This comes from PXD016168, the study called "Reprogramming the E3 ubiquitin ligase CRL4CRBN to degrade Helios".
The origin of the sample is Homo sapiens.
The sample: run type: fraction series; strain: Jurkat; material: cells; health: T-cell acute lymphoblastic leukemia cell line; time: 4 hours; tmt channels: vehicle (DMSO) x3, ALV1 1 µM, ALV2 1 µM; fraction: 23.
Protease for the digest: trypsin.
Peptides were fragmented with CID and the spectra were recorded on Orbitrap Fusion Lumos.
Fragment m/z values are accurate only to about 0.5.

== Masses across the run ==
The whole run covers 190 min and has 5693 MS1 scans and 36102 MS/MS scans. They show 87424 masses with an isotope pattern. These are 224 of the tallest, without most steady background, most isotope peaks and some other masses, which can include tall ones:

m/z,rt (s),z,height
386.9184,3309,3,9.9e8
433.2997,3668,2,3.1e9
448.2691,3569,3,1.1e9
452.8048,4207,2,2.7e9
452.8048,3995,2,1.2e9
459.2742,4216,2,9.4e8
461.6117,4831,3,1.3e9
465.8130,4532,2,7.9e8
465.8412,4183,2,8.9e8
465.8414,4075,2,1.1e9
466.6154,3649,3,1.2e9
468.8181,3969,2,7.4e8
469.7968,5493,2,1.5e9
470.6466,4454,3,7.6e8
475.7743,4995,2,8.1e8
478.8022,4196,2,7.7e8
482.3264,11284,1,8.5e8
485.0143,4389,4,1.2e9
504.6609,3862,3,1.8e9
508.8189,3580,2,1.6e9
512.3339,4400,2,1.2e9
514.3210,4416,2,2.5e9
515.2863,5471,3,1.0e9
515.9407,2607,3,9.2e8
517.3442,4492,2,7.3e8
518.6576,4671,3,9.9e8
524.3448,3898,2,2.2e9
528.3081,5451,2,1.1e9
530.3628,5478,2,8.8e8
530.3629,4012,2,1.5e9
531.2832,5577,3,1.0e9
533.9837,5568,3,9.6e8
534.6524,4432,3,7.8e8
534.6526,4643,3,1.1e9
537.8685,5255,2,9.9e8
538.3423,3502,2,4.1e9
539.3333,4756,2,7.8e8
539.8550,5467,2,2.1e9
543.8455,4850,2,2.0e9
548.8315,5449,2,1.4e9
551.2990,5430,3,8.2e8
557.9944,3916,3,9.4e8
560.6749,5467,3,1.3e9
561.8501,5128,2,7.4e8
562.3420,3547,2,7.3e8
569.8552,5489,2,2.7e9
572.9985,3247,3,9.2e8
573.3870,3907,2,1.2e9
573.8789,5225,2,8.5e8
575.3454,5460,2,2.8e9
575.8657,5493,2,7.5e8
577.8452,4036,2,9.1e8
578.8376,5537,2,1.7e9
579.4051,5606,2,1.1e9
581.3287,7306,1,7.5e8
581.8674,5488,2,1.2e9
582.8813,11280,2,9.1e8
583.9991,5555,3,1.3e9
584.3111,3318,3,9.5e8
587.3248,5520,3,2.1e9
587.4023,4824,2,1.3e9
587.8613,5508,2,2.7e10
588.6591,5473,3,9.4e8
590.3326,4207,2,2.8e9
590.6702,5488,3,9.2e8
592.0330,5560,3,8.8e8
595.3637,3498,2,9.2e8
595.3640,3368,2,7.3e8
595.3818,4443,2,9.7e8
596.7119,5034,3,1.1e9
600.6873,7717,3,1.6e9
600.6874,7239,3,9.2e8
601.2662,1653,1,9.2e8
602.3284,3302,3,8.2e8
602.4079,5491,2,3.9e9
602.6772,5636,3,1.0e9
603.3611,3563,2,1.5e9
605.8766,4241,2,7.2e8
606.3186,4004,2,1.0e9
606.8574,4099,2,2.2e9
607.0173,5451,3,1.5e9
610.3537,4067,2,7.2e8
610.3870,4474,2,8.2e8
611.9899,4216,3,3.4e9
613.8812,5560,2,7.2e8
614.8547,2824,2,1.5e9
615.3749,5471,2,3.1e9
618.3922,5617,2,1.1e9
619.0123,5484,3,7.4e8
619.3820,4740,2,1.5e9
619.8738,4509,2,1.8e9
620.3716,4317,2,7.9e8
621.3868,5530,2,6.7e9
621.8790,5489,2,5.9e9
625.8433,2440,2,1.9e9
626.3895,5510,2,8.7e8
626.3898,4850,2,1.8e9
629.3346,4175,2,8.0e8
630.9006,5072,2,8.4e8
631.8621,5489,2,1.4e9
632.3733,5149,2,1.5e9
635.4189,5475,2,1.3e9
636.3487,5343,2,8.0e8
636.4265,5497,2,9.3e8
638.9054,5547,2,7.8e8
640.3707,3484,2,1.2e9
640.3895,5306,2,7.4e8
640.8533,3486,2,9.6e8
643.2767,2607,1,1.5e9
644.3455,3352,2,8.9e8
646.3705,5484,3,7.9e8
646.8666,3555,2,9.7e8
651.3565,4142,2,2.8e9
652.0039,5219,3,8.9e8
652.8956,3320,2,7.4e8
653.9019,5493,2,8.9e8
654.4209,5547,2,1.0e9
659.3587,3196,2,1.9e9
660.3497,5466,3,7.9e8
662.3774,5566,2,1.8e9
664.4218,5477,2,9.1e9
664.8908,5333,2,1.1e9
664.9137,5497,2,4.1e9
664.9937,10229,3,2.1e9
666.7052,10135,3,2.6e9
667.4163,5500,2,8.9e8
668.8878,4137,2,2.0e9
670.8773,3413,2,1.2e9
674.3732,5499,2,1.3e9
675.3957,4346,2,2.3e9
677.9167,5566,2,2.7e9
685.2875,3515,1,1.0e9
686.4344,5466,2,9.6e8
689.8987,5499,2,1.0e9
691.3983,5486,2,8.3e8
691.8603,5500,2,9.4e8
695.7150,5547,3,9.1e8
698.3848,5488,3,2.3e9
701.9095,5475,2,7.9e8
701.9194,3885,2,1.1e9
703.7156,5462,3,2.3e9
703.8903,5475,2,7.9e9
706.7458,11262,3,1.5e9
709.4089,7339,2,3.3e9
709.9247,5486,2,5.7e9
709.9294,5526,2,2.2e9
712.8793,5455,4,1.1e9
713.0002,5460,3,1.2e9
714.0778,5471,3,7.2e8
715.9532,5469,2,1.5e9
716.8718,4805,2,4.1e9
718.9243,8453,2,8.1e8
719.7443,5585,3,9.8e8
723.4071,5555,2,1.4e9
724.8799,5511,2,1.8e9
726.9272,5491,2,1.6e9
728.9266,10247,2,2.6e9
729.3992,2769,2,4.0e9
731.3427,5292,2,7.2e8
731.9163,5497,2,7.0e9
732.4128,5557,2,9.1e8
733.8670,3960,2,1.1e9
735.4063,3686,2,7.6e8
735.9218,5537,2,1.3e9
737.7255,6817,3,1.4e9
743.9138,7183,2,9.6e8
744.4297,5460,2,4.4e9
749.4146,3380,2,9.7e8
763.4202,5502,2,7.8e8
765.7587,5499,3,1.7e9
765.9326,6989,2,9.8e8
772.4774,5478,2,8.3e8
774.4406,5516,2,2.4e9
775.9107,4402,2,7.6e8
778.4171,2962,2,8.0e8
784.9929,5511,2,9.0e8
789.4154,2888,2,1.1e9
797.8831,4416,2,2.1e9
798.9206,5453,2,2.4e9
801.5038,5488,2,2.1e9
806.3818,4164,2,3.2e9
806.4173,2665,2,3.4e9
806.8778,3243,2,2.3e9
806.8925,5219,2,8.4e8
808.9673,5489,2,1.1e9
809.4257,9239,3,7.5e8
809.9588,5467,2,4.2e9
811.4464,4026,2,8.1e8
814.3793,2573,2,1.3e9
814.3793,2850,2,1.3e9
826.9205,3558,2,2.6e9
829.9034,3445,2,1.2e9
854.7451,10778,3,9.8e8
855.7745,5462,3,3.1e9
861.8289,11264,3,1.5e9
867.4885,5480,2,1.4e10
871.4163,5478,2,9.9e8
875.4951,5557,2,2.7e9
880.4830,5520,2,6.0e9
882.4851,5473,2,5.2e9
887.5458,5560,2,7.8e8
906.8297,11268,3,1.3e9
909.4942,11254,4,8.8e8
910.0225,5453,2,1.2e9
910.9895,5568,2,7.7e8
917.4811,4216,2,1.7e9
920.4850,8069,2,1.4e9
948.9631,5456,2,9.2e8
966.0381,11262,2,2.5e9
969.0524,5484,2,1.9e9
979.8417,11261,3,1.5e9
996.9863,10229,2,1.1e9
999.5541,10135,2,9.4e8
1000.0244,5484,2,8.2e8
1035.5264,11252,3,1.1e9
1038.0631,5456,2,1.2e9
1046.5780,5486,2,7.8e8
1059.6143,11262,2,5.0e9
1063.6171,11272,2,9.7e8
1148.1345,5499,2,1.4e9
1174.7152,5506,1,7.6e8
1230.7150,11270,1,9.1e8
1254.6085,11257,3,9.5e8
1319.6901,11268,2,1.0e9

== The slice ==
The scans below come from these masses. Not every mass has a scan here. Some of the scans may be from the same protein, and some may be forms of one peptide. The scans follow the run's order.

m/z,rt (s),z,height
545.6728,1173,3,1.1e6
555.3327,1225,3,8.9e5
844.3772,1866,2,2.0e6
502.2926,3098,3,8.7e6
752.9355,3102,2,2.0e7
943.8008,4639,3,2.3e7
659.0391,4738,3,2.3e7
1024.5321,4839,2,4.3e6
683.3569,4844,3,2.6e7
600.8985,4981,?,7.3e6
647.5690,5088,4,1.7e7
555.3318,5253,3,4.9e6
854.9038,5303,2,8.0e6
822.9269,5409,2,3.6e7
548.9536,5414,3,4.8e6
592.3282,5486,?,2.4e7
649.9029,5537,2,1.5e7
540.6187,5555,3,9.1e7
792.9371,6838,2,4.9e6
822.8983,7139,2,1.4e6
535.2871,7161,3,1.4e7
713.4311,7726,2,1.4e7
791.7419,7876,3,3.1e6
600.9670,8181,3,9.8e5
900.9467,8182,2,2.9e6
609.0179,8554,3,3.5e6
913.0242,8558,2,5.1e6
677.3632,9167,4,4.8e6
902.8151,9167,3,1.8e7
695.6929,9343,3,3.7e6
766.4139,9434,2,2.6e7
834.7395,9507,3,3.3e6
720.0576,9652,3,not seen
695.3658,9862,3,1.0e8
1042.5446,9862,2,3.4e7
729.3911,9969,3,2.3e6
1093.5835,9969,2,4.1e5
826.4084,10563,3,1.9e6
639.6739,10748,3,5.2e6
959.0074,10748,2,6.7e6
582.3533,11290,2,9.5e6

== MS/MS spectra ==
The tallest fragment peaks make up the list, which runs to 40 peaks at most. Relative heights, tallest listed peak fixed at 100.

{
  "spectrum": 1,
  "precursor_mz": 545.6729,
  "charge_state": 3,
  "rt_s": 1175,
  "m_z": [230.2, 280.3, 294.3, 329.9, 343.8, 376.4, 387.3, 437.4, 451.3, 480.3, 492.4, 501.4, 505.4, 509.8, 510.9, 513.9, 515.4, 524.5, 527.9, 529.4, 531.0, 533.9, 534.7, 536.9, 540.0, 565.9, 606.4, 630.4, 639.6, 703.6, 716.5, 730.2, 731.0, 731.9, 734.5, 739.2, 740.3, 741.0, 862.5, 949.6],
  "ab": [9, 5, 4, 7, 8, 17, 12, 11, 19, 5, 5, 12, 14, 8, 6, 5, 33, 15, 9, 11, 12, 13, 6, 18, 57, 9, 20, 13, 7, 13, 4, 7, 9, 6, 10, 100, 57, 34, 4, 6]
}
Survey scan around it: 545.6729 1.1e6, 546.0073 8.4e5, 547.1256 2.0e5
Fragment matches:
ion	m/z
y1	376.4
y2	505.4
y3	606.4
y4	734.5
y5	862.5
y6	949.6
b1²⁺	294.3
b2²⁺	343.8
b3²⁺	387.3
b4²⁺	451.3
b5²⁺	515.4
b6²⁺	565.9
b7²⁺	630.4
y4-H2O	716.5
prec-H2O³⁺	540.0
Best hit: [TMT6plex]-K[TMT6plex]VSQQTEK[TMT6plex] (prob. 0.99)
Protein: Programmed cell death protein 5 (PDCD5, O14737)

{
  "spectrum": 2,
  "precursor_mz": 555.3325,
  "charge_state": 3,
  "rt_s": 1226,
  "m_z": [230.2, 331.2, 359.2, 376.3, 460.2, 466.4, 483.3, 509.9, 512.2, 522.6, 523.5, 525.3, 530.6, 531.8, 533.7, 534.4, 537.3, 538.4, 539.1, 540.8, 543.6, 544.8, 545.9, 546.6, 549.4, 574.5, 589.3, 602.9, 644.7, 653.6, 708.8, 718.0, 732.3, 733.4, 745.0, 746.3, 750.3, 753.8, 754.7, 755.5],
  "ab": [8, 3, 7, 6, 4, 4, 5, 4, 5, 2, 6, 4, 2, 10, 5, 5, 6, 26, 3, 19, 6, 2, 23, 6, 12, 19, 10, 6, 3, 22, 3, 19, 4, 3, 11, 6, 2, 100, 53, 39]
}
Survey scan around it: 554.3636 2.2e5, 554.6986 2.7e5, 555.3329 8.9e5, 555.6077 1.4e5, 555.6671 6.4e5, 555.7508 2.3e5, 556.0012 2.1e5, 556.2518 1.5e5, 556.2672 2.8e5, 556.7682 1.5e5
Fragment matches:
ion	m/z
y1	376.3
y3	574.5
y4²⁺	466.4
y5²⁺	509.9
y6²⁺	538.4
y7²⁺	602.9
y8²⁺	653.6
b2	460.2
b3	589.3
b6²⁺	545.9
a1	331.2
prec-H2O³⁺	549.4
Best hit: [TMT6plex]-ETEGSK[TMT6plex]PTK[TMT6plex] (prob. 0.99)
Protein: Shugoshin 1 (SGO1, Q5FBB7)

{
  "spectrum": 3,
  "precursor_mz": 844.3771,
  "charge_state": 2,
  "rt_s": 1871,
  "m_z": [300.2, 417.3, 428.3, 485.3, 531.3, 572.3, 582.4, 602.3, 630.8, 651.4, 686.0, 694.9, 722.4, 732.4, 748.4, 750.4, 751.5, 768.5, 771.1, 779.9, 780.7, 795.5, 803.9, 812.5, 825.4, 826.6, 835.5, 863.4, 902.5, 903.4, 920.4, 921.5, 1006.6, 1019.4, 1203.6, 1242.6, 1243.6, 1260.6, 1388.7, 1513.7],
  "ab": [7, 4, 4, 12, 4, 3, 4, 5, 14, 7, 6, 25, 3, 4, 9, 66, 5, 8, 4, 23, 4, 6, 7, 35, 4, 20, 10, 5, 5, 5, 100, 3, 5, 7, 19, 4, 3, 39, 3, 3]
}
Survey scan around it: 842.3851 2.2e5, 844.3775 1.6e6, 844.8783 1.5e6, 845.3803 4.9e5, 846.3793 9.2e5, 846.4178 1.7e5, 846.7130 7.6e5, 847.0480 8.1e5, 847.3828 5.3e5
Fragment matches:
ion	m/z
y5	417.3
y6	531.3
y8	748.4
y9	863.4
y10	920.4
y11	1019.4
y13	1203.6
y13²⁺	602.3
y14	1260.6
y14²⁺	630.8
y15	1388.7
y15²⁺	694.9
y17²⁺	779.9
b3	300.2
b4	428.3
b5	485.3
b6	582.4
b8	768.5
b9	825.4
b17	1513.7
y10-H2O	902.5
y10-NH3	903.4
y14-H2O	1242.6
y15-H2O²⁺	686.0
y17-H2O²⁺	771.1
b7-H2O	651.4
b8-H2O	750.4
prec-H2O²⁺	835.5
y10 13C	921.5
Best hit: [Acetyl]-SGLQGPSVGDGC[Carbamidomethyl]NGGGAR (prob. 0.99)
Protein: PIDD1 alternative open reading frame protein (PIDD1, C0HMD6)

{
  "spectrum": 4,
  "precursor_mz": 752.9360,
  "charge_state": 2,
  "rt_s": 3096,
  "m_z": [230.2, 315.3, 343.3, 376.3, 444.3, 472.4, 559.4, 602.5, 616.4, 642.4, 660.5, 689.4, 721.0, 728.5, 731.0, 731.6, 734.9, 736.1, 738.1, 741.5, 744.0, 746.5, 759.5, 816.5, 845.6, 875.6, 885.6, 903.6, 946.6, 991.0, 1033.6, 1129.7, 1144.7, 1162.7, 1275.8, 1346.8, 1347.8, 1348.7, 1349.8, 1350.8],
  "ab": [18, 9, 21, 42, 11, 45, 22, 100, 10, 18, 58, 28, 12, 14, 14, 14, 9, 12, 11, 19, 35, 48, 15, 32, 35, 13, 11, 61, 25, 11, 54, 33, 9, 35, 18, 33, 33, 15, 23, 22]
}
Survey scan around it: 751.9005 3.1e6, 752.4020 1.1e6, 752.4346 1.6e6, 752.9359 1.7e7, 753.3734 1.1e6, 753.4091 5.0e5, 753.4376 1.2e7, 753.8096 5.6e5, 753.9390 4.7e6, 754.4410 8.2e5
Fragment matches:
ion	m/z
y1	376.3
y3	602.5
y4	689.4
y5	746.5
y6	845.6
y7	946.6
y8	1033.6
y9	1162.7
b1	343.3
b2	472.4
b3	559.4
b4	660.5
b5	759.5
b6	816.5
b7	903.6
b9	1129.7
y5-H2O	728.5
y9-H2O	1144.7
b4-H2O	642.4
b5-H2O	741.5
b7-H2O	885.6
a1	315.3
a2	444.3
a7	875.6
prec-H2O²⁺	744.0
Best hit: [TMT6plex]-LESTVGSPEK[TMT6plex] (prob. 0.99)
Protein: Histone acetyltransferase KAT8 (KAT8, Q9H7Z6)

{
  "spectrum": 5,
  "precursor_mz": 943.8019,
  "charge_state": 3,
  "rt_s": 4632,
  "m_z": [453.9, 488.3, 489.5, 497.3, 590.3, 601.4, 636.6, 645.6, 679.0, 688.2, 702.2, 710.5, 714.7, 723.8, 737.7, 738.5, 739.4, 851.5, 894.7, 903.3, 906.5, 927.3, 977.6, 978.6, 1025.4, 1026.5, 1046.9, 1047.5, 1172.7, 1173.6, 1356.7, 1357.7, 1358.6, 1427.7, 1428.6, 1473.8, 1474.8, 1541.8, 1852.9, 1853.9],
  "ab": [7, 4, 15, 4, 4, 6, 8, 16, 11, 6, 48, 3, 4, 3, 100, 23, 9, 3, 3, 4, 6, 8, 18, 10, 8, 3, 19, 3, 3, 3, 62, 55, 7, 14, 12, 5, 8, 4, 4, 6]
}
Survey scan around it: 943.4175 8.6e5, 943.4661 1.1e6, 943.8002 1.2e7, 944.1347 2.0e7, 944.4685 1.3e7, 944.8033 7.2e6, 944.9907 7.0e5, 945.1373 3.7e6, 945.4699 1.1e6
Fragment matches:
ion	m/z
y6	590.3
y9	851.5
y11	1025.4
y12	1172.7
y14	1356.7
y14²⁺	679.0
y15	1427.7
y15²⁺	714.7
y19	1852.9
y19²⁺	927.3
y22²⁺	1046.9
b2	488.3
b3	601.4
b6	906.5
b6²⁺	453.9
b7	977.6
b7²⁺	489.5
b10²⁺	645.6
b11²⁺	702.2
b12	1473.8
b12²⁺	737.7
b15²⁺	903.3
a4	710.5
b7 13C	978.6
y11 13C	1026.5
y14 13C	1357.7
y15 13C	1428.6
Best hit: [TMT6plex]-EELHPAAPSQLAPSFSSSSSSSSGPR (prob. 0.90)
Protein: Signal-induced proliferation-associated 1-like protein 1 (SIPA1L1, O43166)

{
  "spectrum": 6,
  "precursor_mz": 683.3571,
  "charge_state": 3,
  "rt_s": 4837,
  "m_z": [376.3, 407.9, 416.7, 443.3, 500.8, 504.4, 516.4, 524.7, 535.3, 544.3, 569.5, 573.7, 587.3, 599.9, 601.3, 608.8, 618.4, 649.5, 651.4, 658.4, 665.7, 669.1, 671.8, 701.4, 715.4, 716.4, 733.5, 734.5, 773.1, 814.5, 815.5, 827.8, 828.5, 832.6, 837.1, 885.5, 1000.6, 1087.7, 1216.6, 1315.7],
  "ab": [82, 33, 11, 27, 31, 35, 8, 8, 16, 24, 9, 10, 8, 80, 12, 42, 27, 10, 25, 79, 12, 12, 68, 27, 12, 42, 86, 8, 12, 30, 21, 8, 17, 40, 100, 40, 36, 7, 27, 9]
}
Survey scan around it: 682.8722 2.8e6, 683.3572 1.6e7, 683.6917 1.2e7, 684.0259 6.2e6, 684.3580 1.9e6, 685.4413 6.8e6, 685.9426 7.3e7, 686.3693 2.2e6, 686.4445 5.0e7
Fragment matches:
ion	m/z
y1	376.3
y2	504.4
y3	618.4
y4	733.5
y5	832.6
y5²⁺	416.7
y7²⁺	524.7
b3	587.3
b4	701.4
b5	814.5
b5²⁺	407.9
b6	885.5
b6²⁺	443.3
b7	1000.6
b7²⁺	500.8
b8	1087.7
b8²⁺	544.3
b9	1216.6
b9²⁺	608.8
b10	1315.7
b10²⁺	658.4
b12²⁺	773.1
b13²⁺	837.1
y4-H2O	715.4
b3-H2O	569.5
b8-H2O²⁺	535.3
b9-H2O²⁺	599.9
b10-H2O²⁺	649.5
y4 13C	734.5
Best hit: [TMT6plex]-DELNLADSEVDNQK[TMT6plex] (prob. 0.99)
Protein: Structural maintenance of chromosomes protein 6 (SMC6, Q96SB8)

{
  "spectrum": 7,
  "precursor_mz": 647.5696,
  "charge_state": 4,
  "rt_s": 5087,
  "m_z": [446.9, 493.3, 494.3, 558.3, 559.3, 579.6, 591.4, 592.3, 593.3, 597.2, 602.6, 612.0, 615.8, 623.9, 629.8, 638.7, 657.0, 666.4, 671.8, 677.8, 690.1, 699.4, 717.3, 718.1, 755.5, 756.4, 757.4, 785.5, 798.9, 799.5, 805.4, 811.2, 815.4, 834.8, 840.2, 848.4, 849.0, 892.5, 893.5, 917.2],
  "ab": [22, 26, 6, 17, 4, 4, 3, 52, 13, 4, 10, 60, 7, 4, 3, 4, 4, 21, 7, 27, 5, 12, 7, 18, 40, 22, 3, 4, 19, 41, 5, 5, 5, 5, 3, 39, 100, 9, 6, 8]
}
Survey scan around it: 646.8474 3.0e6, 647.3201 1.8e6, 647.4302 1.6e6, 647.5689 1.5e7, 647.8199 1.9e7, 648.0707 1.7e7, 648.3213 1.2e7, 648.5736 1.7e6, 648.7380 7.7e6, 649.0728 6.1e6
Fragment matches:
ion	m/z
y4	493.3
y5	592.3
y6	755.5
y7	892.5
y7²⁺	446.9
y16³⁺	677.8
b3	558.3
b5	815.4
b10²⁺	717.3
b11²⁺	798.9
b12²⁺	848.4
b13²⁺	917.2
b13³⁺	612.0
b14³⁺	666.4
b15³⁺	699.4
y4 13C	494.3
b3 13C	559.3
y5 13C	593.3
y6 13C	756.4
y7 13C	893.5
Best hit: [TMT6plex]-VNDQEGREEFYVHYVGFNR (prob. 0.99)
Protein: Histone acetyltransferase KAT8 (KAT8, Q9H7Z6)

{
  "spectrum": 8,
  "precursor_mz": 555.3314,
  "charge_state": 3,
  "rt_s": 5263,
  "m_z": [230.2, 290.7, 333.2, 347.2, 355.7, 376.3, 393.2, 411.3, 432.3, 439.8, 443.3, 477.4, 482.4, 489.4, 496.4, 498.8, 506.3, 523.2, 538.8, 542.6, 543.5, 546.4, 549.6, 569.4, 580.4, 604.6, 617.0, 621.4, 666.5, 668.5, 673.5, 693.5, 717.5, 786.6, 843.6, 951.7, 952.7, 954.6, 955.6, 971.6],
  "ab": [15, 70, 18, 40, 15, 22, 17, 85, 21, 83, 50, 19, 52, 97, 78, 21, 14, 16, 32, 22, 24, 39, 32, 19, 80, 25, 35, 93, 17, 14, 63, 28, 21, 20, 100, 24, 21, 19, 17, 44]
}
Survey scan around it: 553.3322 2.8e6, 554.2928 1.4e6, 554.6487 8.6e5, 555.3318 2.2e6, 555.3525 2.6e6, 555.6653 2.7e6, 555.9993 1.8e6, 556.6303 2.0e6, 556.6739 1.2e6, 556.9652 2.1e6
Fragment matches:
ion	m/z
y3	333.2
y4	432.3
y6	673.5
y7	786.6
y8	843.6
y9	971.6
b3	443.3
b4	580.4
b4²⁺	290.7
b5	693.5
b5²⁺	347.2
b6²⁺	411.3
b7²⁺	439.8
b8²⁺	496.4
b10²⁺	617.0
b11²⁺	666.5
y9-NH3	954.6
y9-H2O²⁺	477.4
prec-H2O³⁺	549.6
Best hit: [TMT6plex]-AAAHLQGLIQVASR (prob. 0.99)
Protein: Acyl-CoA-binding domain-containing protein 6 (ACBD6, Q9BR61)

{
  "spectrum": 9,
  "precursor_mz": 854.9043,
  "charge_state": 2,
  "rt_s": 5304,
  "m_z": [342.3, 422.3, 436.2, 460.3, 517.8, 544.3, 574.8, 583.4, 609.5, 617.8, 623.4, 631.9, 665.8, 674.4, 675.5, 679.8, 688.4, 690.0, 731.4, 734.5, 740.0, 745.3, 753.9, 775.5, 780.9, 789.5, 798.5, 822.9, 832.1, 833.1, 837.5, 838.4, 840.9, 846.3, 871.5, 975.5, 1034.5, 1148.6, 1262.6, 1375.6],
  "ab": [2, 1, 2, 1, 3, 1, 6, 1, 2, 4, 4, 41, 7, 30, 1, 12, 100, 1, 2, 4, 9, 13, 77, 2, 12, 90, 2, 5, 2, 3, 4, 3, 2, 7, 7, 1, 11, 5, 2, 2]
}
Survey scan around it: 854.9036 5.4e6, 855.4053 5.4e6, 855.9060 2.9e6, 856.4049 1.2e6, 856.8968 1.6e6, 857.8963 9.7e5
Fragment matches:
ion	m/z
b2	460.3
b4	734.5
b5	871.5
b6	1034.5
b6²⁺	517.8
b7	1148.6
b7²⁺	574.8
b8	1262.6
b8²⁺	631.9
b9²⁺	688.4
b10²⁺	753.9
b11²⁺	789.5
Best hit: [TMT6plex]-TEC[Carbamidomethyl]NHYNNIMAL (prob. 0.99)
Protein: DNA damage-binding protein 1 (DDB1, Q16531)

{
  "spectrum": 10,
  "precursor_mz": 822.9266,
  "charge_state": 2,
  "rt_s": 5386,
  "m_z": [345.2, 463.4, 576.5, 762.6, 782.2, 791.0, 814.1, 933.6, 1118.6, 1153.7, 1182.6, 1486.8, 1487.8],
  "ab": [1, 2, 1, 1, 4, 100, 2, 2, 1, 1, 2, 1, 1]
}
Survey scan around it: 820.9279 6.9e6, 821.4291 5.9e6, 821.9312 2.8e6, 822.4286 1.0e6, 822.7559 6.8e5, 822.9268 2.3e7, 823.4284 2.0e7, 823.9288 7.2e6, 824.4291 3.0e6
Fragment matches:
ion	m/z
y2	463.4
y3	576.5
y4	762.6
y6	933.6
y8	1153.7
b1	345.2
b8	1182.6
Best hit: [TMT6plex]-DM[Oxidation]GYGNWISK[TMT6plex] (prob. 0.90)
Protein: Double-stranded RNA-specific adenosine deaminase (ADAR, P55265)

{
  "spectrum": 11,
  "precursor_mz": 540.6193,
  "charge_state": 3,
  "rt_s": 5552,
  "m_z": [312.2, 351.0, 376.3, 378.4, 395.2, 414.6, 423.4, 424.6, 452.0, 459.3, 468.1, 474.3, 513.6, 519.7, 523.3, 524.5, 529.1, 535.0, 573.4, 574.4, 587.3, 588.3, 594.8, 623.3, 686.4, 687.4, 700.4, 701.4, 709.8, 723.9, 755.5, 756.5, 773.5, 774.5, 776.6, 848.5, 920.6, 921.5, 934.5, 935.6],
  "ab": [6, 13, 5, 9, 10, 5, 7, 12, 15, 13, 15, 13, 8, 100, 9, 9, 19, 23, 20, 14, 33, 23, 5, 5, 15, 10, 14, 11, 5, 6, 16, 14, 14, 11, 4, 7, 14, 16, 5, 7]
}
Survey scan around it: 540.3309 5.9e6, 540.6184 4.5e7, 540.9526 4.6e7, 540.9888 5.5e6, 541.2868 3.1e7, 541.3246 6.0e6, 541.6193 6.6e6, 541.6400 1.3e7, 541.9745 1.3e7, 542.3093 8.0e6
Fragment matches:
ion	m/z
y2	312.2
y3	459.3
y4	587.3
y5	700.4
y5²⁺	351.0
y6²⁺	424.6
y7	934.5
y7²⁺	468.1
y8²⁺	524.5
b2	474.3
b3	573.4
b4	686.4
b5	773.5
b6	920.6
b5-H2O	755.5
b5-H2O²⁺	378.4
b6-H2O²⁺	452.0
prec-H2O³⁺	535.0
Best hit: [TMT6plex]-EDVLSFIQM[Oxidation]HR (prob. 0.99)
Protein: Cap-specific mRNA (nucleoside-2'-O-)-methyltransferase 1 (CMTR1, Q8N1G2)

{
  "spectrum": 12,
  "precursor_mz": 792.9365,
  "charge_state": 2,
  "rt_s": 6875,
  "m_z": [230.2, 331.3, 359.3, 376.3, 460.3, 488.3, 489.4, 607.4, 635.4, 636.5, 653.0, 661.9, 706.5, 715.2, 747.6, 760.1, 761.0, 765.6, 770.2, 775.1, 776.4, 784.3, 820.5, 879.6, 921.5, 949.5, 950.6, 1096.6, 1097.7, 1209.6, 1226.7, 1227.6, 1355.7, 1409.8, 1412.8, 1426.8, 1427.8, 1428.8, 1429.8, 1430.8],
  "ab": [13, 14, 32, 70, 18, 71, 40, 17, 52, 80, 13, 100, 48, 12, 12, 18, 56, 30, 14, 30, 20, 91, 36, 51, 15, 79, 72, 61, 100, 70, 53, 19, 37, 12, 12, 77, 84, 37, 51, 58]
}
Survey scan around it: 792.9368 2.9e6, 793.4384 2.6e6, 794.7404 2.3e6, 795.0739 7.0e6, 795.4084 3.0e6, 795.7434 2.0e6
Fragment matches:
ion	m/z
y1	376.3
y3	636.5
y4	765.6
y5	879.6
y6	950.6
y7	1097.7
y8	1226.7
b1	359.3
b2	488.3
b3	635.4
b4	706.5
b5	820.5
b6	949.5
b7	1096.6
b8	1209.6
y4-H2O	747.6
a1	331.3
a2	460.3
a3	607.4
a6	921.5
prec-H2O²⁺	784.3
y8 13C	1227.6
Best hit: [TMT6plex]-EEFANEFLK[TMT6plex] (prob. 0.99)
Protein: Tyrosine-protein phosphatase non-receptor type 22 (PTPN22, Q9Y2R2)

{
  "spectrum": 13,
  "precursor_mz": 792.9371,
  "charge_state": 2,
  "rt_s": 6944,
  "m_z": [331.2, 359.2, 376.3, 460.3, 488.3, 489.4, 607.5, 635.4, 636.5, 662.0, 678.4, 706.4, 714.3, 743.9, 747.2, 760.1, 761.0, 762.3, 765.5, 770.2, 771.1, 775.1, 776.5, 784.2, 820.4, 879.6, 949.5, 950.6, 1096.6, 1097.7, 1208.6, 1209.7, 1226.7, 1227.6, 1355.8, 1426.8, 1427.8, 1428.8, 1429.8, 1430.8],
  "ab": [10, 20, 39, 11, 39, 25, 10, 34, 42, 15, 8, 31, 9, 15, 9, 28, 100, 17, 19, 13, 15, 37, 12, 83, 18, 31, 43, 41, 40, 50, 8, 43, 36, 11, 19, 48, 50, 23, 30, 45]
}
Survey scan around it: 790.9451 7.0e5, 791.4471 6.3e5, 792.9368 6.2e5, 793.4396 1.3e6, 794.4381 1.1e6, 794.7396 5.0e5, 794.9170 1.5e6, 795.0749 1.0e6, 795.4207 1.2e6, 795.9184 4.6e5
The same precursor as scan 12. Recurring here: scan 12's b8, y1, y3, y4, y5, y6, y7 and y8.
Fragment matches:
ion	m/z
y1	376.3
y2	489.4
y3	636.5
y4	765.5
y5	879.6
y6	950.6
y7	1097.7
y8	1226.7
b1	359.2
b2	488.3
b3	635.4
b4	706.4
b5	820.4
b6	949.5
b7	1096.6
b8	1209.7
y8-H2O	1208.6
a1	331.2
a2	460.3
a3	607.5
a4	678.4
prec-H2O²⁺	784.2
y8 13C	1227.6
Best hit: [TMT6plex]-EEFANEFLK[TMT6plex] (prob. 0.99)
Protein: Tyrosine-protein phosphatase non-receptor type 22 (PTPN22, Q9Y2R2)

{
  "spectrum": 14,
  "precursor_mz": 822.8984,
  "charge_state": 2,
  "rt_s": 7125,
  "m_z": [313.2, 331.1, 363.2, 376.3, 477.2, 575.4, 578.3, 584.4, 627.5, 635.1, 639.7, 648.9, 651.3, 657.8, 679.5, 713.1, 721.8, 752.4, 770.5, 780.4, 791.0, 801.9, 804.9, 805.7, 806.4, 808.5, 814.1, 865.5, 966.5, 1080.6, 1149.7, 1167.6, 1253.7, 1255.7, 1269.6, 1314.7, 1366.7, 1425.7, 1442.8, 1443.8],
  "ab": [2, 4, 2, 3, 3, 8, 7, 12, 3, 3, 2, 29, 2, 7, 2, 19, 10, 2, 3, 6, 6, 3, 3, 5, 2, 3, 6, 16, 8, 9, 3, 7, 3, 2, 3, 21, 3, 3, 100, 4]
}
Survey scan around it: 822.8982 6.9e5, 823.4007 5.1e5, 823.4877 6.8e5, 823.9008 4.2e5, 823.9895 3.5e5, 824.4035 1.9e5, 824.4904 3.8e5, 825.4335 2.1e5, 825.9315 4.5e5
Fragment matches:
ion	m/z
y3	331.1
y6	679.5
y7	780.4
y11	1255.7
b3	651.3
b4	752.4
b5	865.5
b6	966.5
b7	1080.6
b8	1167.6
b9	1314.7
b10	1442.8
y3-H2O	313.2
b8-H2O	1149.7
b10-NH3	1425.7
prec-H2O²⁺	814.1
b10 13C	1443.8
Best hit: [TMT6plex]-C[Carbamidomethyl]FNTLTNSFQPS (prob. 0.99)
Protein: Double-stranded RNA-specific adenosine deaminase (ADAR, P55265)

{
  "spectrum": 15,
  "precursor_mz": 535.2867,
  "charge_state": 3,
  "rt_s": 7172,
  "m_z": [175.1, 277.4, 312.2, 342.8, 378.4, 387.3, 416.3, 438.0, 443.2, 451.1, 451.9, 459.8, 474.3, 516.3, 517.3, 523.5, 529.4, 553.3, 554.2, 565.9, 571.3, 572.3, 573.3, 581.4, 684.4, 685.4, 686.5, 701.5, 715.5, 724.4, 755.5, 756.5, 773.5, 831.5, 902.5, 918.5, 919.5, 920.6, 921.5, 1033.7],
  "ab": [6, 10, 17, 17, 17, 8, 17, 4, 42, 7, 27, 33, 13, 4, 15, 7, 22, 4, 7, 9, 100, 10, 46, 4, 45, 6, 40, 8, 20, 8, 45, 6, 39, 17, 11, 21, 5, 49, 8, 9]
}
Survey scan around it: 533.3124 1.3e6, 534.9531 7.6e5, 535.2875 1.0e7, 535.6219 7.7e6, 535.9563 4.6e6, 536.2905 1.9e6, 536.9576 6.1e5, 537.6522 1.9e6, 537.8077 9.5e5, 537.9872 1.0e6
Relative to scan 11, this peptide measures about 16.00 Da lighter. Shared peaks include that scan's b2, b3, b4, b5, b6 and y2. Shifted by that mass, divided by the ion's charge: scan 11's y3 to 443.2, y4 to 571.3, y5 to 684.4, y5²⁺ to 342.8, y6²⁺ to 416.3.
Fragment matches:
ion	m/z
y1	175.1
y2	312.2
y3	443.2
y4	571.3
y5	684.4
y5²⁺	342.8
y6	831.5
y6²⁺	416.3
y7	918.5
y7²⁺	459.8
y8²⁺	516.3
y9²⁺	565.9
b2	474.3
b3	573.3
b4	686.5
b5	773.5
b5²⁺	387.3
b6	920.6
b7	1033.7
b7²⁺	517.3
b8²⁺	581.4
b10²⁺	715.5
y4-H2O	553.3
y4-NH3	554.2
b5-H2O	755.5
b5-H2O²⁺	378.4
b6-H2O	902.5
b6-H2O²⁺	451.9
prec-H2O³⁺	529.4
y4 13C	572.3
y5 13C	685.4
b5-H2O 13C	756.5
y7 13C	919.5
b6 13C	921.5
Best hit: [TMT6plex]-EDVLSFIQMHR (prob. 0.99)
Protein: Cap-specific mRNA (nucleoside-2'-O-)-methyltransferase 1 (CMTR1, Q8N1G2)

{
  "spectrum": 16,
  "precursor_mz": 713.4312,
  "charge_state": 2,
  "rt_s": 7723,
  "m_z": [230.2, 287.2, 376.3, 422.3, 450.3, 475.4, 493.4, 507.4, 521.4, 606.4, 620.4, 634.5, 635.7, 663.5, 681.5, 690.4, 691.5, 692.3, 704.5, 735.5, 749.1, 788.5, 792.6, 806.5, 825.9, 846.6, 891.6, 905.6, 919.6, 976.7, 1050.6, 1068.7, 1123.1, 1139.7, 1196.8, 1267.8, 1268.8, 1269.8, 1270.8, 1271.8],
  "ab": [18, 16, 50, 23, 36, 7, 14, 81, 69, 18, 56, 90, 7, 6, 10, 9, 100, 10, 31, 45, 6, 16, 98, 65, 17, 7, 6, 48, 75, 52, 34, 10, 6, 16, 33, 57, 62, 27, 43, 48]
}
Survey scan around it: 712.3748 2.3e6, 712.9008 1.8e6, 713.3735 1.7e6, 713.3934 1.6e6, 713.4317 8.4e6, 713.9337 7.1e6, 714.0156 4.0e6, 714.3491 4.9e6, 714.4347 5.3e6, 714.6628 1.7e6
Fragment matches:
ion	m/z
y1	376.3
y2	507.4
y3	620.4
y4	691.5
y5	792.6
y6	905.6
y7	976.7
y8	1139.7
b1	287.2
b2	450.3
b3	521.4
b4	634.5
b5	735.5
b6	806.5
b7	919.6
b8	1050.6
b6-H2O	788.5
a2	422.3
a3	493.4
a4	606.4
a7	891.6
prec-H2O²⁺	704.5
Best hit: [TMT6plex]-GYALTAIMK[TMT6plex] (prob. 0.85); [TMT6plex]-GYALTALMK[TMT6plex] (prob. 0.10)
Protein: AP-1 complex subunit gamma-1 (AP1G1, O43747) (or a close relative)

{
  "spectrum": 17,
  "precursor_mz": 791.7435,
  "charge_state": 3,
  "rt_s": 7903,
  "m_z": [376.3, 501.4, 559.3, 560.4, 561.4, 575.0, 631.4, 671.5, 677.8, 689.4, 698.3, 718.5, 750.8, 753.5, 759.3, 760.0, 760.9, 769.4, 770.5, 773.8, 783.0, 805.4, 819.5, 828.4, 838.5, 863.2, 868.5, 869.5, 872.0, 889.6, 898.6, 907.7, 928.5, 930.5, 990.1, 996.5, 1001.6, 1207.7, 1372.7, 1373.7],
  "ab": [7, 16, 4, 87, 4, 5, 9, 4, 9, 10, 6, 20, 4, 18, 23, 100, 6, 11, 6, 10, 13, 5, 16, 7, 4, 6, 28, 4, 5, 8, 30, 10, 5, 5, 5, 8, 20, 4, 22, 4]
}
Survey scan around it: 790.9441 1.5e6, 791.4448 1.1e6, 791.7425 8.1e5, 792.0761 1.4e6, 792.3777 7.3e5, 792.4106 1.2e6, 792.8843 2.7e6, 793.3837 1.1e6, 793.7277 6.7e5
Fragment matches:
ion	m/z
y1	376.3
y3	560.4
y4	631.4
y5	718.5
y8	1001.6
y8²⁺	501.4
y9²⁺	575.0
y11²⁺	689.4
y13²⁺	753.5
y15²⁺	838.5
b5	698.3
b6	769.4
b7	868.5
b9	996.5
b12	1372.7
b15²⁺	828.4
b16²⁺	872.0
b17²⁺	907.7
b11-H2O	1207.7
b12-H2O²⁺	677.8
b15-H2O²⁺	819.5
b16-H2O²⁺	863.2
b17-H2O²⁺	898.6
y3 13C	561.4
b6 13C	770.5
b7 13C	869.5
b12 13C	1373.7
Best hit: FQYC[Carbamidomethyl]VAVGAQTFPSVSAPSK[TMT6plex] (prob. 0.99)
Protein: Double-stranded RNA-specific adenosine deaminase (ADAR, P55265)

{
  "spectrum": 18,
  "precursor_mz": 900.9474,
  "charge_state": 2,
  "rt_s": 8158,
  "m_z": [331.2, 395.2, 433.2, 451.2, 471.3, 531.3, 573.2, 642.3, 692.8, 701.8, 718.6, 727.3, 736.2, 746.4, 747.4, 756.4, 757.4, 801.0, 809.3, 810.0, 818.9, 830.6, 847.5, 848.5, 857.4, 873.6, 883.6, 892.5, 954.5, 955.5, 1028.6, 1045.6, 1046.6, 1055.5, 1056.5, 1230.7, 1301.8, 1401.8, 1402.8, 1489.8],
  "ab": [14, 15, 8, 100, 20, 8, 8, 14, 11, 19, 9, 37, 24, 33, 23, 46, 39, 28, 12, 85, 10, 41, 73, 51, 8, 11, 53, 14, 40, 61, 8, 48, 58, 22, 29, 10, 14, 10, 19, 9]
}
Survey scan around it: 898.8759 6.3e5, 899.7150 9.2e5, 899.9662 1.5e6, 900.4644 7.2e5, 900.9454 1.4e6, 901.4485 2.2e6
Fragment matches:
ion	m/z
y7	756.4
y8	857.4
y9	954.5
y10	1055.5
b1	331.2
b3	531.3
b5	746.4
b6	847.5
b8	1045.6
b12	1401.8
y6-NH3	642.3
b8-NH3	1028.6
b6 13C	848.5
Best hit: [TMT6plex]-TAESQTPTPSATSFF (prob. 0.99)
Protein: Double-stranded RNA-specific adenosine deaminase (ADAR, P55265)

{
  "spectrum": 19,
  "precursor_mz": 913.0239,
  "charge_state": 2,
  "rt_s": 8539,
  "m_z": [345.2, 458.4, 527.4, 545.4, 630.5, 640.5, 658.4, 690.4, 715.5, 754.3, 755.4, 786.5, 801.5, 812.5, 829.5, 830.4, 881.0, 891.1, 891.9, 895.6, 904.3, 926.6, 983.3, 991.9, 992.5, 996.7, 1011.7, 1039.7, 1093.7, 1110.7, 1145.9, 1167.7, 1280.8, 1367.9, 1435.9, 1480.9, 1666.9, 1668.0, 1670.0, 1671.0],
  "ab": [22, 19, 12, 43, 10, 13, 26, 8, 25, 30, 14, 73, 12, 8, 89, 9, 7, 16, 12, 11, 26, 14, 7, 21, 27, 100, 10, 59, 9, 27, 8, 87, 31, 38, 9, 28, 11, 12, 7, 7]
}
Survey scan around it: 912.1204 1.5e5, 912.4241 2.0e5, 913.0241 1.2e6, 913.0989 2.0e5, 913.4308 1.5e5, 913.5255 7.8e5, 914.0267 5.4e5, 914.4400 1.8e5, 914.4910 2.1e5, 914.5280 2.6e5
Fragment matches:
ion	m/z
y8	786.5
y10	996.7
y11	1110.7
y12	1167.7
y13	1280.8
y14	1367.9
y15	1480.9
b1	345.2
b2	458.4
b3	545.4
b4	658.4
b5	715.5
b6	829.5
b7	926.6
b8	1039.7
b12	1435.9
y11-NH3	1093.7
b3-H2O	527.4
b4-H2O	640.5
b6-NH3	812.5
a4	630.5
a6	801.5
a8	1011.7
prec-H2O²⁺	904.3
b6 13C	830.4
Best hit: [TMT6plex]-DLSIGNPIPTVVSGAR (prob. 0.99)
Protein: SR-related and CTD-associated factor 4 (SCAF4, O95104)

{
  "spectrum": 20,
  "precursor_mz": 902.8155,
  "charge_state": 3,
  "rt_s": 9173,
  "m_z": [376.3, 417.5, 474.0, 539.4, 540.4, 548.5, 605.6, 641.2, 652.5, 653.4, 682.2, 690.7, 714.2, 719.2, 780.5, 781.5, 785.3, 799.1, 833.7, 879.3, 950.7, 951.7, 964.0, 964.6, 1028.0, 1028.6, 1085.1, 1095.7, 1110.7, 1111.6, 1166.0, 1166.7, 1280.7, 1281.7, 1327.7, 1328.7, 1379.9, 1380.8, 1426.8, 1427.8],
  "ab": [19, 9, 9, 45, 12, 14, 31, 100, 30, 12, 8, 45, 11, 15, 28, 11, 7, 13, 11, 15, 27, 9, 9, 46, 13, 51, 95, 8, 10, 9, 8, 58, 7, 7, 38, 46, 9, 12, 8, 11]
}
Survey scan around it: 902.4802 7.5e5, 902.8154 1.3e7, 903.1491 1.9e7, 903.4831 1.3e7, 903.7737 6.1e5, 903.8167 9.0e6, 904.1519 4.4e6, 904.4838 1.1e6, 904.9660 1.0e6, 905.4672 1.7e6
Fragment matches:
ion	m/z
y1	376.3
y2	539.4
y3	652.5
y4	780.5
y6	950.7
y7	1110.7
y9	1327.7
y10	1426.8
y10²⁺	714.2
b7	964.6
b8	1095.7
b8²⁺	548.5
b9²⁺	605.6
b10	1280.7
b10²⁺	641.2
b11	1379.9
b11²⁺	690.7
b12²⁺	719.2
b13²⁺	799.1
b14²⁺	879.3
b16²⁺	964.0
b17²⁺	1028.0
b19²⁺	1166.0
b11-NH3²⁺	682.2
y2 13C	540.4
y3 13C	653.4
y4 13C	781.5
y6 13C	951.7
y7 13C	1111.6
b10 13C	1281.7
Best hit: [TMT6plex]-VIHNASIMNAVGC[Carbamidomethyl]C[Carbamidomethyl]GLQLYK[TMT6plex] (prob. 0.99)
Protein: Diphthine methyl ester synthase (DPH5, Q9H2P9)

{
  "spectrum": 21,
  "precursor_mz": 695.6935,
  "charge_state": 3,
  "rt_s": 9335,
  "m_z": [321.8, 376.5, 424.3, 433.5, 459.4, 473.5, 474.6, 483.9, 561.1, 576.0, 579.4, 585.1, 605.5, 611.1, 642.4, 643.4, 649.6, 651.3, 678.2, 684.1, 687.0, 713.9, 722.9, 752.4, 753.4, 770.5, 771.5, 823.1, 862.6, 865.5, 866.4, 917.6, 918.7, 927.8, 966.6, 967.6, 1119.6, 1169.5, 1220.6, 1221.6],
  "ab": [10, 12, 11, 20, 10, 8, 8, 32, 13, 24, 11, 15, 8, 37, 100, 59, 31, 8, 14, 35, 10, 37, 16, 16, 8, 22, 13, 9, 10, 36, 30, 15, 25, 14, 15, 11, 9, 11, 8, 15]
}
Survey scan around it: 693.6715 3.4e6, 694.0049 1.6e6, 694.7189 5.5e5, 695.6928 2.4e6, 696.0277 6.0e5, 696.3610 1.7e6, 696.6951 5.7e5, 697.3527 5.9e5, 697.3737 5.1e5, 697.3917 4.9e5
Against scan 14, the neutral mass is about 440.28 Da heavier. Shared peaks include scan 14's b3, b4, b5 and b6. Shifted by that mass: that scan's y6 to 1119.6 (y10 here), y7 to 1220.6 (y11 here).
Fragment matches:
ion	m/z
y6	642.4
y6²⁺	321.8
y7	770.5
y8	917.6
y8²⁺	459.4
y10	1119.6
y11	1220.6
y11²⁺	611.1
b3	651.3
b4	752.4
b5	865.5
b5²⁺	433.5
b6	966.6
b6²⁺	483.9
b8²⁺	585.1
b14²⁺	927.8
b8-H2O²⁺	576.0
b9-H2O²⁺	649.6
b14-H2O²⁺	918.7
b4 13C	753.4
y7 13C	771.5
b6 13C	967.6
Best hit: [TMT6plex]-C[Carbamidomethyl]FNTLTN[Deamidated]SFQPSLLGR (prob. 0.75); [TMT6plex]-C[Carbamidomethyl]FNTLTNSFQ[Deamidated]PSLLGR (prob. 0.10)
Protein: Double-stranded RNA-specific adenosine deaminase (ADAR, P55265)

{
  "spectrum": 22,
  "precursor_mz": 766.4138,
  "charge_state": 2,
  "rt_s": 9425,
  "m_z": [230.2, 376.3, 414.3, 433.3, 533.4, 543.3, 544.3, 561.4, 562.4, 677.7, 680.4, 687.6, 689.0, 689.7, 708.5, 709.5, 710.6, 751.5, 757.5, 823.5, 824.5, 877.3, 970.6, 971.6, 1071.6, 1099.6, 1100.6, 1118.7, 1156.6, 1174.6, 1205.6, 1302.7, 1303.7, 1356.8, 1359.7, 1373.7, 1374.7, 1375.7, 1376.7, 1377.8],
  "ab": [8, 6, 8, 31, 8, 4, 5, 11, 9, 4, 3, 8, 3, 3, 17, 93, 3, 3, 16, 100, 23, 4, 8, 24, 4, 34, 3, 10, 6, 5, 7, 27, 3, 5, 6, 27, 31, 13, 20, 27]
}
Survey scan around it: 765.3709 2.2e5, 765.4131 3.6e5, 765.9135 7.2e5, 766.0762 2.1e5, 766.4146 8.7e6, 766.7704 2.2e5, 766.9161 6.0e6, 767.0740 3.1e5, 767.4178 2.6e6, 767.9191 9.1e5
Fragment matches:
ion	m/z
y1	376.3
y2	433.3
y3	562.4
y4	709.5
y5	824.5
y6	971.6
y7	1118.7
y8	1205.6
b2	414.3
b3	561.4
b4	708.5
b5	823.5
b6	970.6
b7	1099.6
b8	1156.6
b3-H2O	543.3
a3	533.4
a4	680.4
a7	1071.6
prec-H2O²⁺	757.5
y4 13C	710.6
Best hit: [TMT6plex]-PSFFDFEGK[TMT6plex] (prob. 0.99)
Protein: Acyl-CoA-binding domain-containing protein 6 (ACBD6, Q9BR61)

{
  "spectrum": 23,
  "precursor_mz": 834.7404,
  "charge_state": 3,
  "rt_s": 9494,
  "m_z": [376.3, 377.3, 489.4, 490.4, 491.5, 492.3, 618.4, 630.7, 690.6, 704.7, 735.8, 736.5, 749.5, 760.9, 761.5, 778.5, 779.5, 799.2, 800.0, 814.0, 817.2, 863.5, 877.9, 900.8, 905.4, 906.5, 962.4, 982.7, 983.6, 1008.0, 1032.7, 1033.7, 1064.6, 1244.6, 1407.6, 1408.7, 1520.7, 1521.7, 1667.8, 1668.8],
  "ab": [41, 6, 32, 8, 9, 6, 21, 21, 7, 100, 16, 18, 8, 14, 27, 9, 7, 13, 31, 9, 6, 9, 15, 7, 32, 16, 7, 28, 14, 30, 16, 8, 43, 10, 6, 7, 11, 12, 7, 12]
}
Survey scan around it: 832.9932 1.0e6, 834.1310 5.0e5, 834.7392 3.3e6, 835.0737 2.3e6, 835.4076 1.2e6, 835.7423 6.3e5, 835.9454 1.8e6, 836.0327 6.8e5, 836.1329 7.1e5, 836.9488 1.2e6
Fragment matches: -
Best hit: no confident match

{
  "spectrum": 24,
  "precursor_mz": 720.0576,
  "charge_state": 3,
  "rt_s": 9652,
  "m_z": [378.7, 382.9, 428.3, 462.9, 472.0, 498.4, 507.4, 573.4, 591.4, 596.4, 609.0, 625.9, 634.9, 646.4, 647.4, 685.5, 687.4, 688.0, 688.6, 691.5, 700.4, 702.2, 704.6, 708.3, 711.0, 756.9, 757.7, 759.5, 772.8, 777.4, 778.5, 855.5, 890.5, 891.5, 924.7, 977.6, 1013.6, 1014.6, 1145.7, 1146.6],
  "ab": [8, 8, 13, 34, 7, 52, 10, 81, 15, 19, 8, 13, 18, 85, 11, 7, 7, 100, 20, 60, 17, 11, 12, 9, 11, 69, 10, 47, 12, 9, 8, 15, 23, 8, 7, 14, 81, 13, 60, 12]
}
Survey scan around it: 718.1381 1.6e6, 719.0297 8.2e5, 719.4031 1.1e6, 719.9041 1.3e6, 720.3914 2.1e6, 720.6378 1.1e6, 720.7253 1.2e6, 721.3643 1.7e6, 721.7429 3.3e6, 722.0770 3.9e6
Fragment matches:
ion	m/z
y6	646.4
y7	759.5
y8	890.5
y9	977.6
y11	1145.7
y11²⁺	573.4
y12²⁺	609.0
y14²⁺	702.2
b4	596.4
b5²⁺	378.7
b6	855.5
b6²⁺	428.3
b7²⁺	472.0
b8	1013.6
b8²⁺	507.4
b10²⁺	591.4
b11²⁺	634.9
b12²⁺	700.4
b13²⁺	756.9
b7-H2O	924.7
b11-H2O²⁺	625.9
b12-H2O²⁺	691.5
y6 13C	647.4
y8 13C	891.5
b8 13C	1014.6
y11 13C	1146.6
Best hit: [TMT6plex]-LGPVC[Carbamidomethyl]VSAPASMLPVTSSR (prob. 0.99)
Protein: PR domain zinc finger protein 2 (PRDM2, Q13029)

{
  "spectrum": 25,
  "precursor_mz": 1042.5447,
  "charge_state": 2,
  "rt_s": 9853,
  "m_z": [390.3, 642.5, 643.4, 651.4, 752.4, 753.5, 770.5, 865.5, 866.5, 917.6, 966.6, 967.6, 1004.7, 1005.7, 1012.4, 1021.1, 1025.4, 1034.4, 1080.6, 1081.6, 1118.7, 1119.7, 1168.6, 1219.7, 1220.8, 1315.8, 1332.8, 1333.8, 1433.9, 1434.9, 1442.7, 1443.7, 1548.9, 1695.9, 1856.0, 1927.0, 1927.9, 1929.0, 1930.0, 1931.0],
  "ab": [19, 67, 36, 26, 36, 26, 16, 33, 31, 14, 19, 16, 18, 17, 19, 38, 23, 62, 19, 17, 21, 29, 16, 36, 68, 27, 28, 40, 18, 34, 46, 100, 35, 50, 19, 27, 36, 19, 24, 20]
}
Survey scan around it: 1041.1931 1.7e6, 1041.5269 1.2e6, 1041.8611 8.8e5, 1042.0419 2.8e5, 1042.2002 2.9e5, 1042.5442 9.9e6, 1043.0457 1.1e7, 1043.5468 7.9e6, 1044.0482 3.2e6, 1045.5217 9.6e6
Relative to scan 14, this peptide measures about 439.29 Da heavier. The peaks in common include that scan's b3, b4, b5, b6, b7 and b10. Moved by the same mass: scan 14's y3 to 770.5 (y7 here), y6 to 1118.7 (y10 here), y7 to 1219.7 (y11 here).
Fragment matches:
ion	m/z
y6	642.5
y7	770.5
y8	917.6
y9	1004.7
y10	1118.7
y11	1219.7
y12	1332.8
y13	1433.9
b1	390.3
b3	651.4
b4	752.4
b5	865.5
b6	966.6
b7	1080.6
b10	1442.7
y12-NH3	1315.8
prec-NH3²⁺	1034.4
y6 13C	643.4
Best hit: [TMT6plex]-C[Carbamidomethyl]FNTLTNSFQPSLLGR (prob. 0.99)
Protein: Double-stranded RNA-specific adenosine deaminase (ADAR, P55265)

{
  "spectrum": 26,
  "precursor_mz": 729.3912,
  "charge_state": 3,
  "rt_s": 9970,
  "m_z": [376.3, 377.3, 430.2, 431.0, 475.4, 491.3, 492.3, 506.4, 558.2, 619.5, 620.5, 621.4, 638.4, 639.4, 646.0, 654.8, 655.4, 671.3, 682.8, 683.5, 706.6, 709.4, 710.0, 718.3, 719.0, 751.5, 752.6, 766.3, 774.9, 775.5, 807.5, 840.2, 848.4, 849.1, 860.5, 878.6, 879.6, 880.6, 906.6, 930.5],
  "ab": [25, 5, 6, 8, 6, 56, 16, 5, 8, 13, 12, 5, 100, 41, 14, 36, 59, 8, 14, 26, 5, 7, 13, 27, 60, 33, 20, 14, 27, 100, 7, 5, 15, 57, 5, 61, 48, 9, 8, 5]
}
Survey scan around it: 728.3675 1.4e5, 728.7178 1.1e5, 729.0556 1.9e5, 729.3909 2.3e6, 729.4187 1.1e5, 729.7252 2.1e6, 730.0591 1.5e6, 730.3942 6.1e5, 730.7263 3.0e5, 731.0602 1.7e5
Fragment matches:
ion	m/z
y1	376.3
y2	491.3
y3	638.4
y4	751.5
y6	879.6
b2	506.4
b3	619.5
b4	706.6
b5	807.5
b6	878.6
b11²⁺	682.8
b12²⁺	718.3
b13²⁺	774.9
b14²⁺	848.4
b6-H2O	860.5
b12-H2O²⁺	709.4
y10²⁺ or b10²⁺	654.8
y1 13C	377.3
y2 13C	492.3
y3 13C	639.4
y4 13C	752.6
y6 13C	880.6
Best hit: [TMT6plex]-LYISTAPC[Carbamidomethyl]GDGALFDK[TMT6plex] (prob. 0.99)
Protein: Double-stranded RNA-specific adenosine deaminase (ADAR, P55265)

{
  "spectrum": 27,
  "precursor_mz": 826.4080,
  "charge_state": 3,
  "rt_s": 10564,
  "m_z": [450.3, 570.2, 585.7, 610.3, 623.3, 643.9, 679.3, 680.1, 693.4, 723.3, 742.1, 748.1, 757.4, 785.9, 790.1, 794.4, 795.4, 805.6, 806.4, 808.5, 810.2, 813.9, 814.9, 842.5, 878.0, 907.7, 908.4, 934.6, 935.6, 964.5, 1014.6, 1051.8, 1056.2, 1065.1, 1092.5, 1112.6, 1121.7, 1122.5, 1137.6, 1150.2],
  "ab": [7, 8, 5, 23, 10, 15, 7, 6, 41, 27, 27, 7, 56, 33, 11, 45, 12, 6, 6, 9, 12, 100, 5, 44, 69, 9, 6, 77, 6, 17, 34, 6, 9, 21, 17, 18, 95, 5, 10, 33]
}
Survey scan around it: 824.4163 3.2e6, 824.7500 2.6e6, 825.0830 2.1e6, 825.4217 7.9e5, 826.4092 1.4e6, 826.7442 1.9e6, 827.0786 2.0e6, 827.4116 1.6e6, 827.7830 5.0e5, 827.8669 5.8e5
Fragment matches:
ion	m/z
y4	450.3
y5	610.3
y6	723.3
y7	794.4
y8	907.7
y9	964.5
y10	1092.5
b8²⁺	570.2
b9²⁺	643.9
b10²⁺	693.4
b11²⁺	757.4
b12²⁺	785.9
b13²⁺	842.5
b14²⁺	878.0
b15²⁺	934.6
b16²⁺	1014.6
b17²⁺	1065.1
b18²⁺	1121.7
b19²⁺	1150.2
b5-H2O	805.6
b17-H2O²⁺	1056.2
b18-H2O²⁺	1112.6
y7 13C	795.4
Best hit: [TMT6plex]-NDLNHSTQFVQGLALC[Carbamidomethyl]TLGC[Carbamidomethyl] (prob. 0.99)
Protein: AP-1 complex subunit gamma-1 (AP1G1, O43747)

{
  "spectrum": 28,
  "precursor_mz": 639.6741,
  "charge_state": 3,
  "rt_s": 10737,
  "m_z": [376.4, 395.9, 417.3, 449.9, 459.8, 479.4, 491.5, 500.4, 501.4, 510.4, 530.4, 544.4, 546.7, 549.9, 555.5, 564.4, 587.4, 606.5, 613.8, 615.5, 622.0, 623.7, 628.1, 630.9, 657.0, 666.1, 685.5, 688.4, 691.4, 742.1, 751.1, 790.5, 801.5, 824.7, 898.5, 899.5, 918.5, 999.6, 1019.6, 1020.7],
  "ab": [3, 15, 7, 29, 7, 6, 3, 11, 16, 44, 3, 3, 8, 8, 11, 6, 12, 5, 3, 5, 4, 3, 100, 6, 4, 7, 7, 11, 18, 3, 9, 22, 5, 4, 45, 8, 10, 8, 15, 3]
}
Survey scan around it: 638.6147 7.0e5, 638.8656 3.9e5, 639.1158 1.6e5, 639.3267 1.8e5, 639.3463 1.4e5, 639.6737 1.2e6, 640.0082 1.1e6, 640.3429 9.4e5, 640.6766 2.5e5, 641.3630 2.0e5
Fragment matches:
ion	m/z
y4	417.3
y5	530.4
y6	587.4
y7	688.4
y8	801.5
y9	898.5
y9²⁺	449.9
y10	999.6
y10²⁺	500.4
y11²⁺	564.4
y12²⁺	613.8
b3	544.4
b4	691.4
b5	790.5
b5²⁺	395.9
b6	918.5
b7	1019.6
b7²⁺	510.4
b9²⁺	615.5
b10²⁺	666.1
b12²⁺	751.1
b13²⁺	824.7
y11-H2O²⁺	555.5
b8-H2O²⁺	549.9
b9-H2O²⁺	606.5
b10-H2O²⁺	657.0
b11-H2O²⁺	685.5
b12-H2O²⁺	742.1
y9 13C	899.5
b7 13C	1020.7
Best hit: [TMT6plex]-QADFVQTPITGIFGGH (prob. 0.99)
Protein: Ubiquitin carboxyl-terminal hydrolase 10 (USP10, Q14694)

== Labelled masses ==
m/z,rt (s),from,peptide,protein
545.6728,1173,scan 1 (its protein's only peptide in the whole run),[TMT6plex]-K[TMT6plex]VSQQTEK[TMT6plex],PDCD5 (rests on one peptide)
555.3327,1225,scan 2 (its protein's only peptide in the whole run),[TMT6plex]-ETEGSK[TMT6plex]PTK[TMT6plex],SGO1 (rests on one peptide)
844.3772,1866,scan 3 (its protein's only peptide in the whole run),[Acetyl]-SGLQGPSVGDGC[Carbamidomethyl]NGGGAR,PIDD1 (rests on one peptide)
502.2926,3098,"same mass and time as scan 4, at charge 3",[TMT6plex]-LESTVGSPEK[TMT6plex],KAT8
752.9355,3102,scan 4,[TMT6plex]-LESTVGSPEK[TMT6plex],KAT8
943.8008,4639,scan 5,[TMT6plex]-EELHPAAPSQLAPSFSSSSSSSSGPR,SIPA1L1
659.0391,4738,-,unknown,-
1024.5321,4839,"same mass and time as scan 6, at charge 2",[TMT6plex]-DELNLADSEVDNQK[TMT6plex],SMC6
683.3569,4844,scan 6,[TMT6plex]-DELNLADSEVDNQK[TMT6plex],SMC6
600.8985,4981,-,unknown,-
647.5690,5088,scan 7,[TMT6plex]-VNDQEGREEFYVHYVGFNR,KAT8
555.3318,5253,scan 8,[TMT6plex]-AAAHLQGLIQVASR,ACBD6
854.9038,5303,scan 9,[TMT6plex]-TEC[Carbamidomethyl]NHYNNIMAL,DDB1
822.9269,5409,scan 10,[TMT6plex]-DM[Oxidation]GYGNWISK[TMT6plex],ADAR
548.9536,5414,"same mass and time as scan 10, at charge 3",[TMT6plex]-DM[Oxidation]GYGNWISK[TMT6plex],ADAR
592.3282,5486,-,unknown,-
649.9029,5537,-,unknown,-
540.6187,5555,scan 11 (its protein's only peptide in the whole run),[TMT6plex]-EDVLSFIQM[Oxidation]HR,CMTR1 (rests on one peptide)
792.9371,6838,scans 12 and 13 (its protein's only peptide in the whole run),[TMT6plex]-EEFANEFLK[TMT6plex],PTPN22 (rests on one peptide)
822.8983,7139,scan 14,[TMT6plex]-C[Carbamidomethyl]FNTLTNSFQPS,ADAR
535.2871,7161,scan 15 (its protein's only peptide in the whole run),[TMT6plex]-EDVLSFIQMHR,CMTR1 (rests on one peptide)
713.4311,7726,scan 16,[TMT6plex]-GYALTAIMK[TMT6plex],AP1G1 (or a close relative)
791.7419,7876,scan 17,FQYC[Carbamidomethyl]VAVGAQTFPSVSAPSK[TMT6plex],ADAR
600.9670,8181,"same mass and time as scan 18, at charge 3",[TMT6plex]-TAESQTPTPSATSFF,ADAR
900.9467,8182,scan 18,[TMT6plex]-TAESQTPTPSATSFF,ADAR
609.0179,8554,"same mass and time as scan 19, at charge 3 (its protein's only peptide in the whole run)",[TMT6plex]-DLSIGNPIPTVVSGAR,SCAF4 (rests on one peptide)
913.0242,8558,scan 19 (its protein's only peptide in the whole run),[TMT6plex]-DLSIGNPIPTVVSGAR,SCAF4 (rests on one peptide)
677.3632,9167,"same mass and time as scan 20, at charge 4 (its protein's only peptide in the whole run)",[TMT6plex]-VIHNASIMNAVGC[Carbamidomethyl]C[Carbamidomethyl]GLQLYK[TMT6plex],DPH5 (rests on one peptide)
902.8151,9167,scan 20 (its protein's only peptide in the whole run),[TMT6plex]-VIHNASIMNAVGC[Carbamidomethyl]C[Carbamidomethyl]GLQLYK[TMT6plex],DPH5 (rests on one peptide)
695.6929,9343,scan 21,[TMT6plex]-C[Carbamidomethyl]FNTLTN[Deamidated]SFQPSLLGR (site uncertain),ADAR
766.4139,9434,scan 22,[TMT6plex]-PSFFDFEGK[TMT6plex],ACBD6
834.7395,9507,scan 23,unknown,-
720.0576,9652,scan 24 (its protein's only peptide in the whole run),[TMT6plex]-LGPVC[Carbamidomethyl]VSAPASMLPVTSSR,PRDM2 (rests on one peptide)
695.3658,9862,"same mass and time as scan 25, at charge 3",[TMT6plex]-C[Carbamidomethyl]FNTLTNSFQPSLLGR,ADAR
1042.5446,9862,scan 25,[TMT6plex]-C[Carbamidomethyl]FNTLTNSFQPSLLGR,ADAR
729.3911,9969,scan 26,[TMT6plex]-LYISTAPC[Carbamidomethyl]GDGALFDK[TMT6plex],ADAR
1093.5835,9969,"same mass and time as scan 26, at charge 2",[TMT6plex]-LYISTAPC[Carbamidomethyl]GDGALFDK[TMT6plex],ADAR
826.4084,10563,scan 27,[TMT6plex]-NDLNHSTQFVQGLALC[Carbamidomethyl]TLGC[Carbamidomethyl],AP1G1
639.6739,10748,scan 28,[TMT6plex]-QADFVQTPITGIFGGH,USP10
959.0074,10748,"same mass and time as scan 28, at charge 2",[TMT6plex]-QADFVQTPITGIFGGH,USP10
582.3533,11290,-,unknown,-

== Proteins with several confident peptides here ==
- Scans 4 and 7: 2 peptides of Histone acetyltransferase KAT8 (KAT8, Q9H7Z6). These scans cover residues 80-98 and 342-351 of its 458 residues.
- Scans 8 and 22: 2 peptides of Acyl-CoA-binding domain-containing protein 6 (ACBD6, Q9BR61). These scans cover residues 49-62 and 85-93 of its 282 residues.
- Scans 10, 14, 17, 18, 21, 25 and 26: 6 peptides of Double-stranded RNA-specific adenosine deaminase (ADAR, P55265). These scans cover residues 596-610, 646-665, 851-866, 959-974 and 1205-1214 of its 1226 residues.
- Scans 16 and 27: 2 peptides of AP-1 complex subunit gamma-1 (AP1G1, O43747). These scans cover residues 109-128 and 524-532 of its 822 residues. 1 of the peptides could also come from a close relative.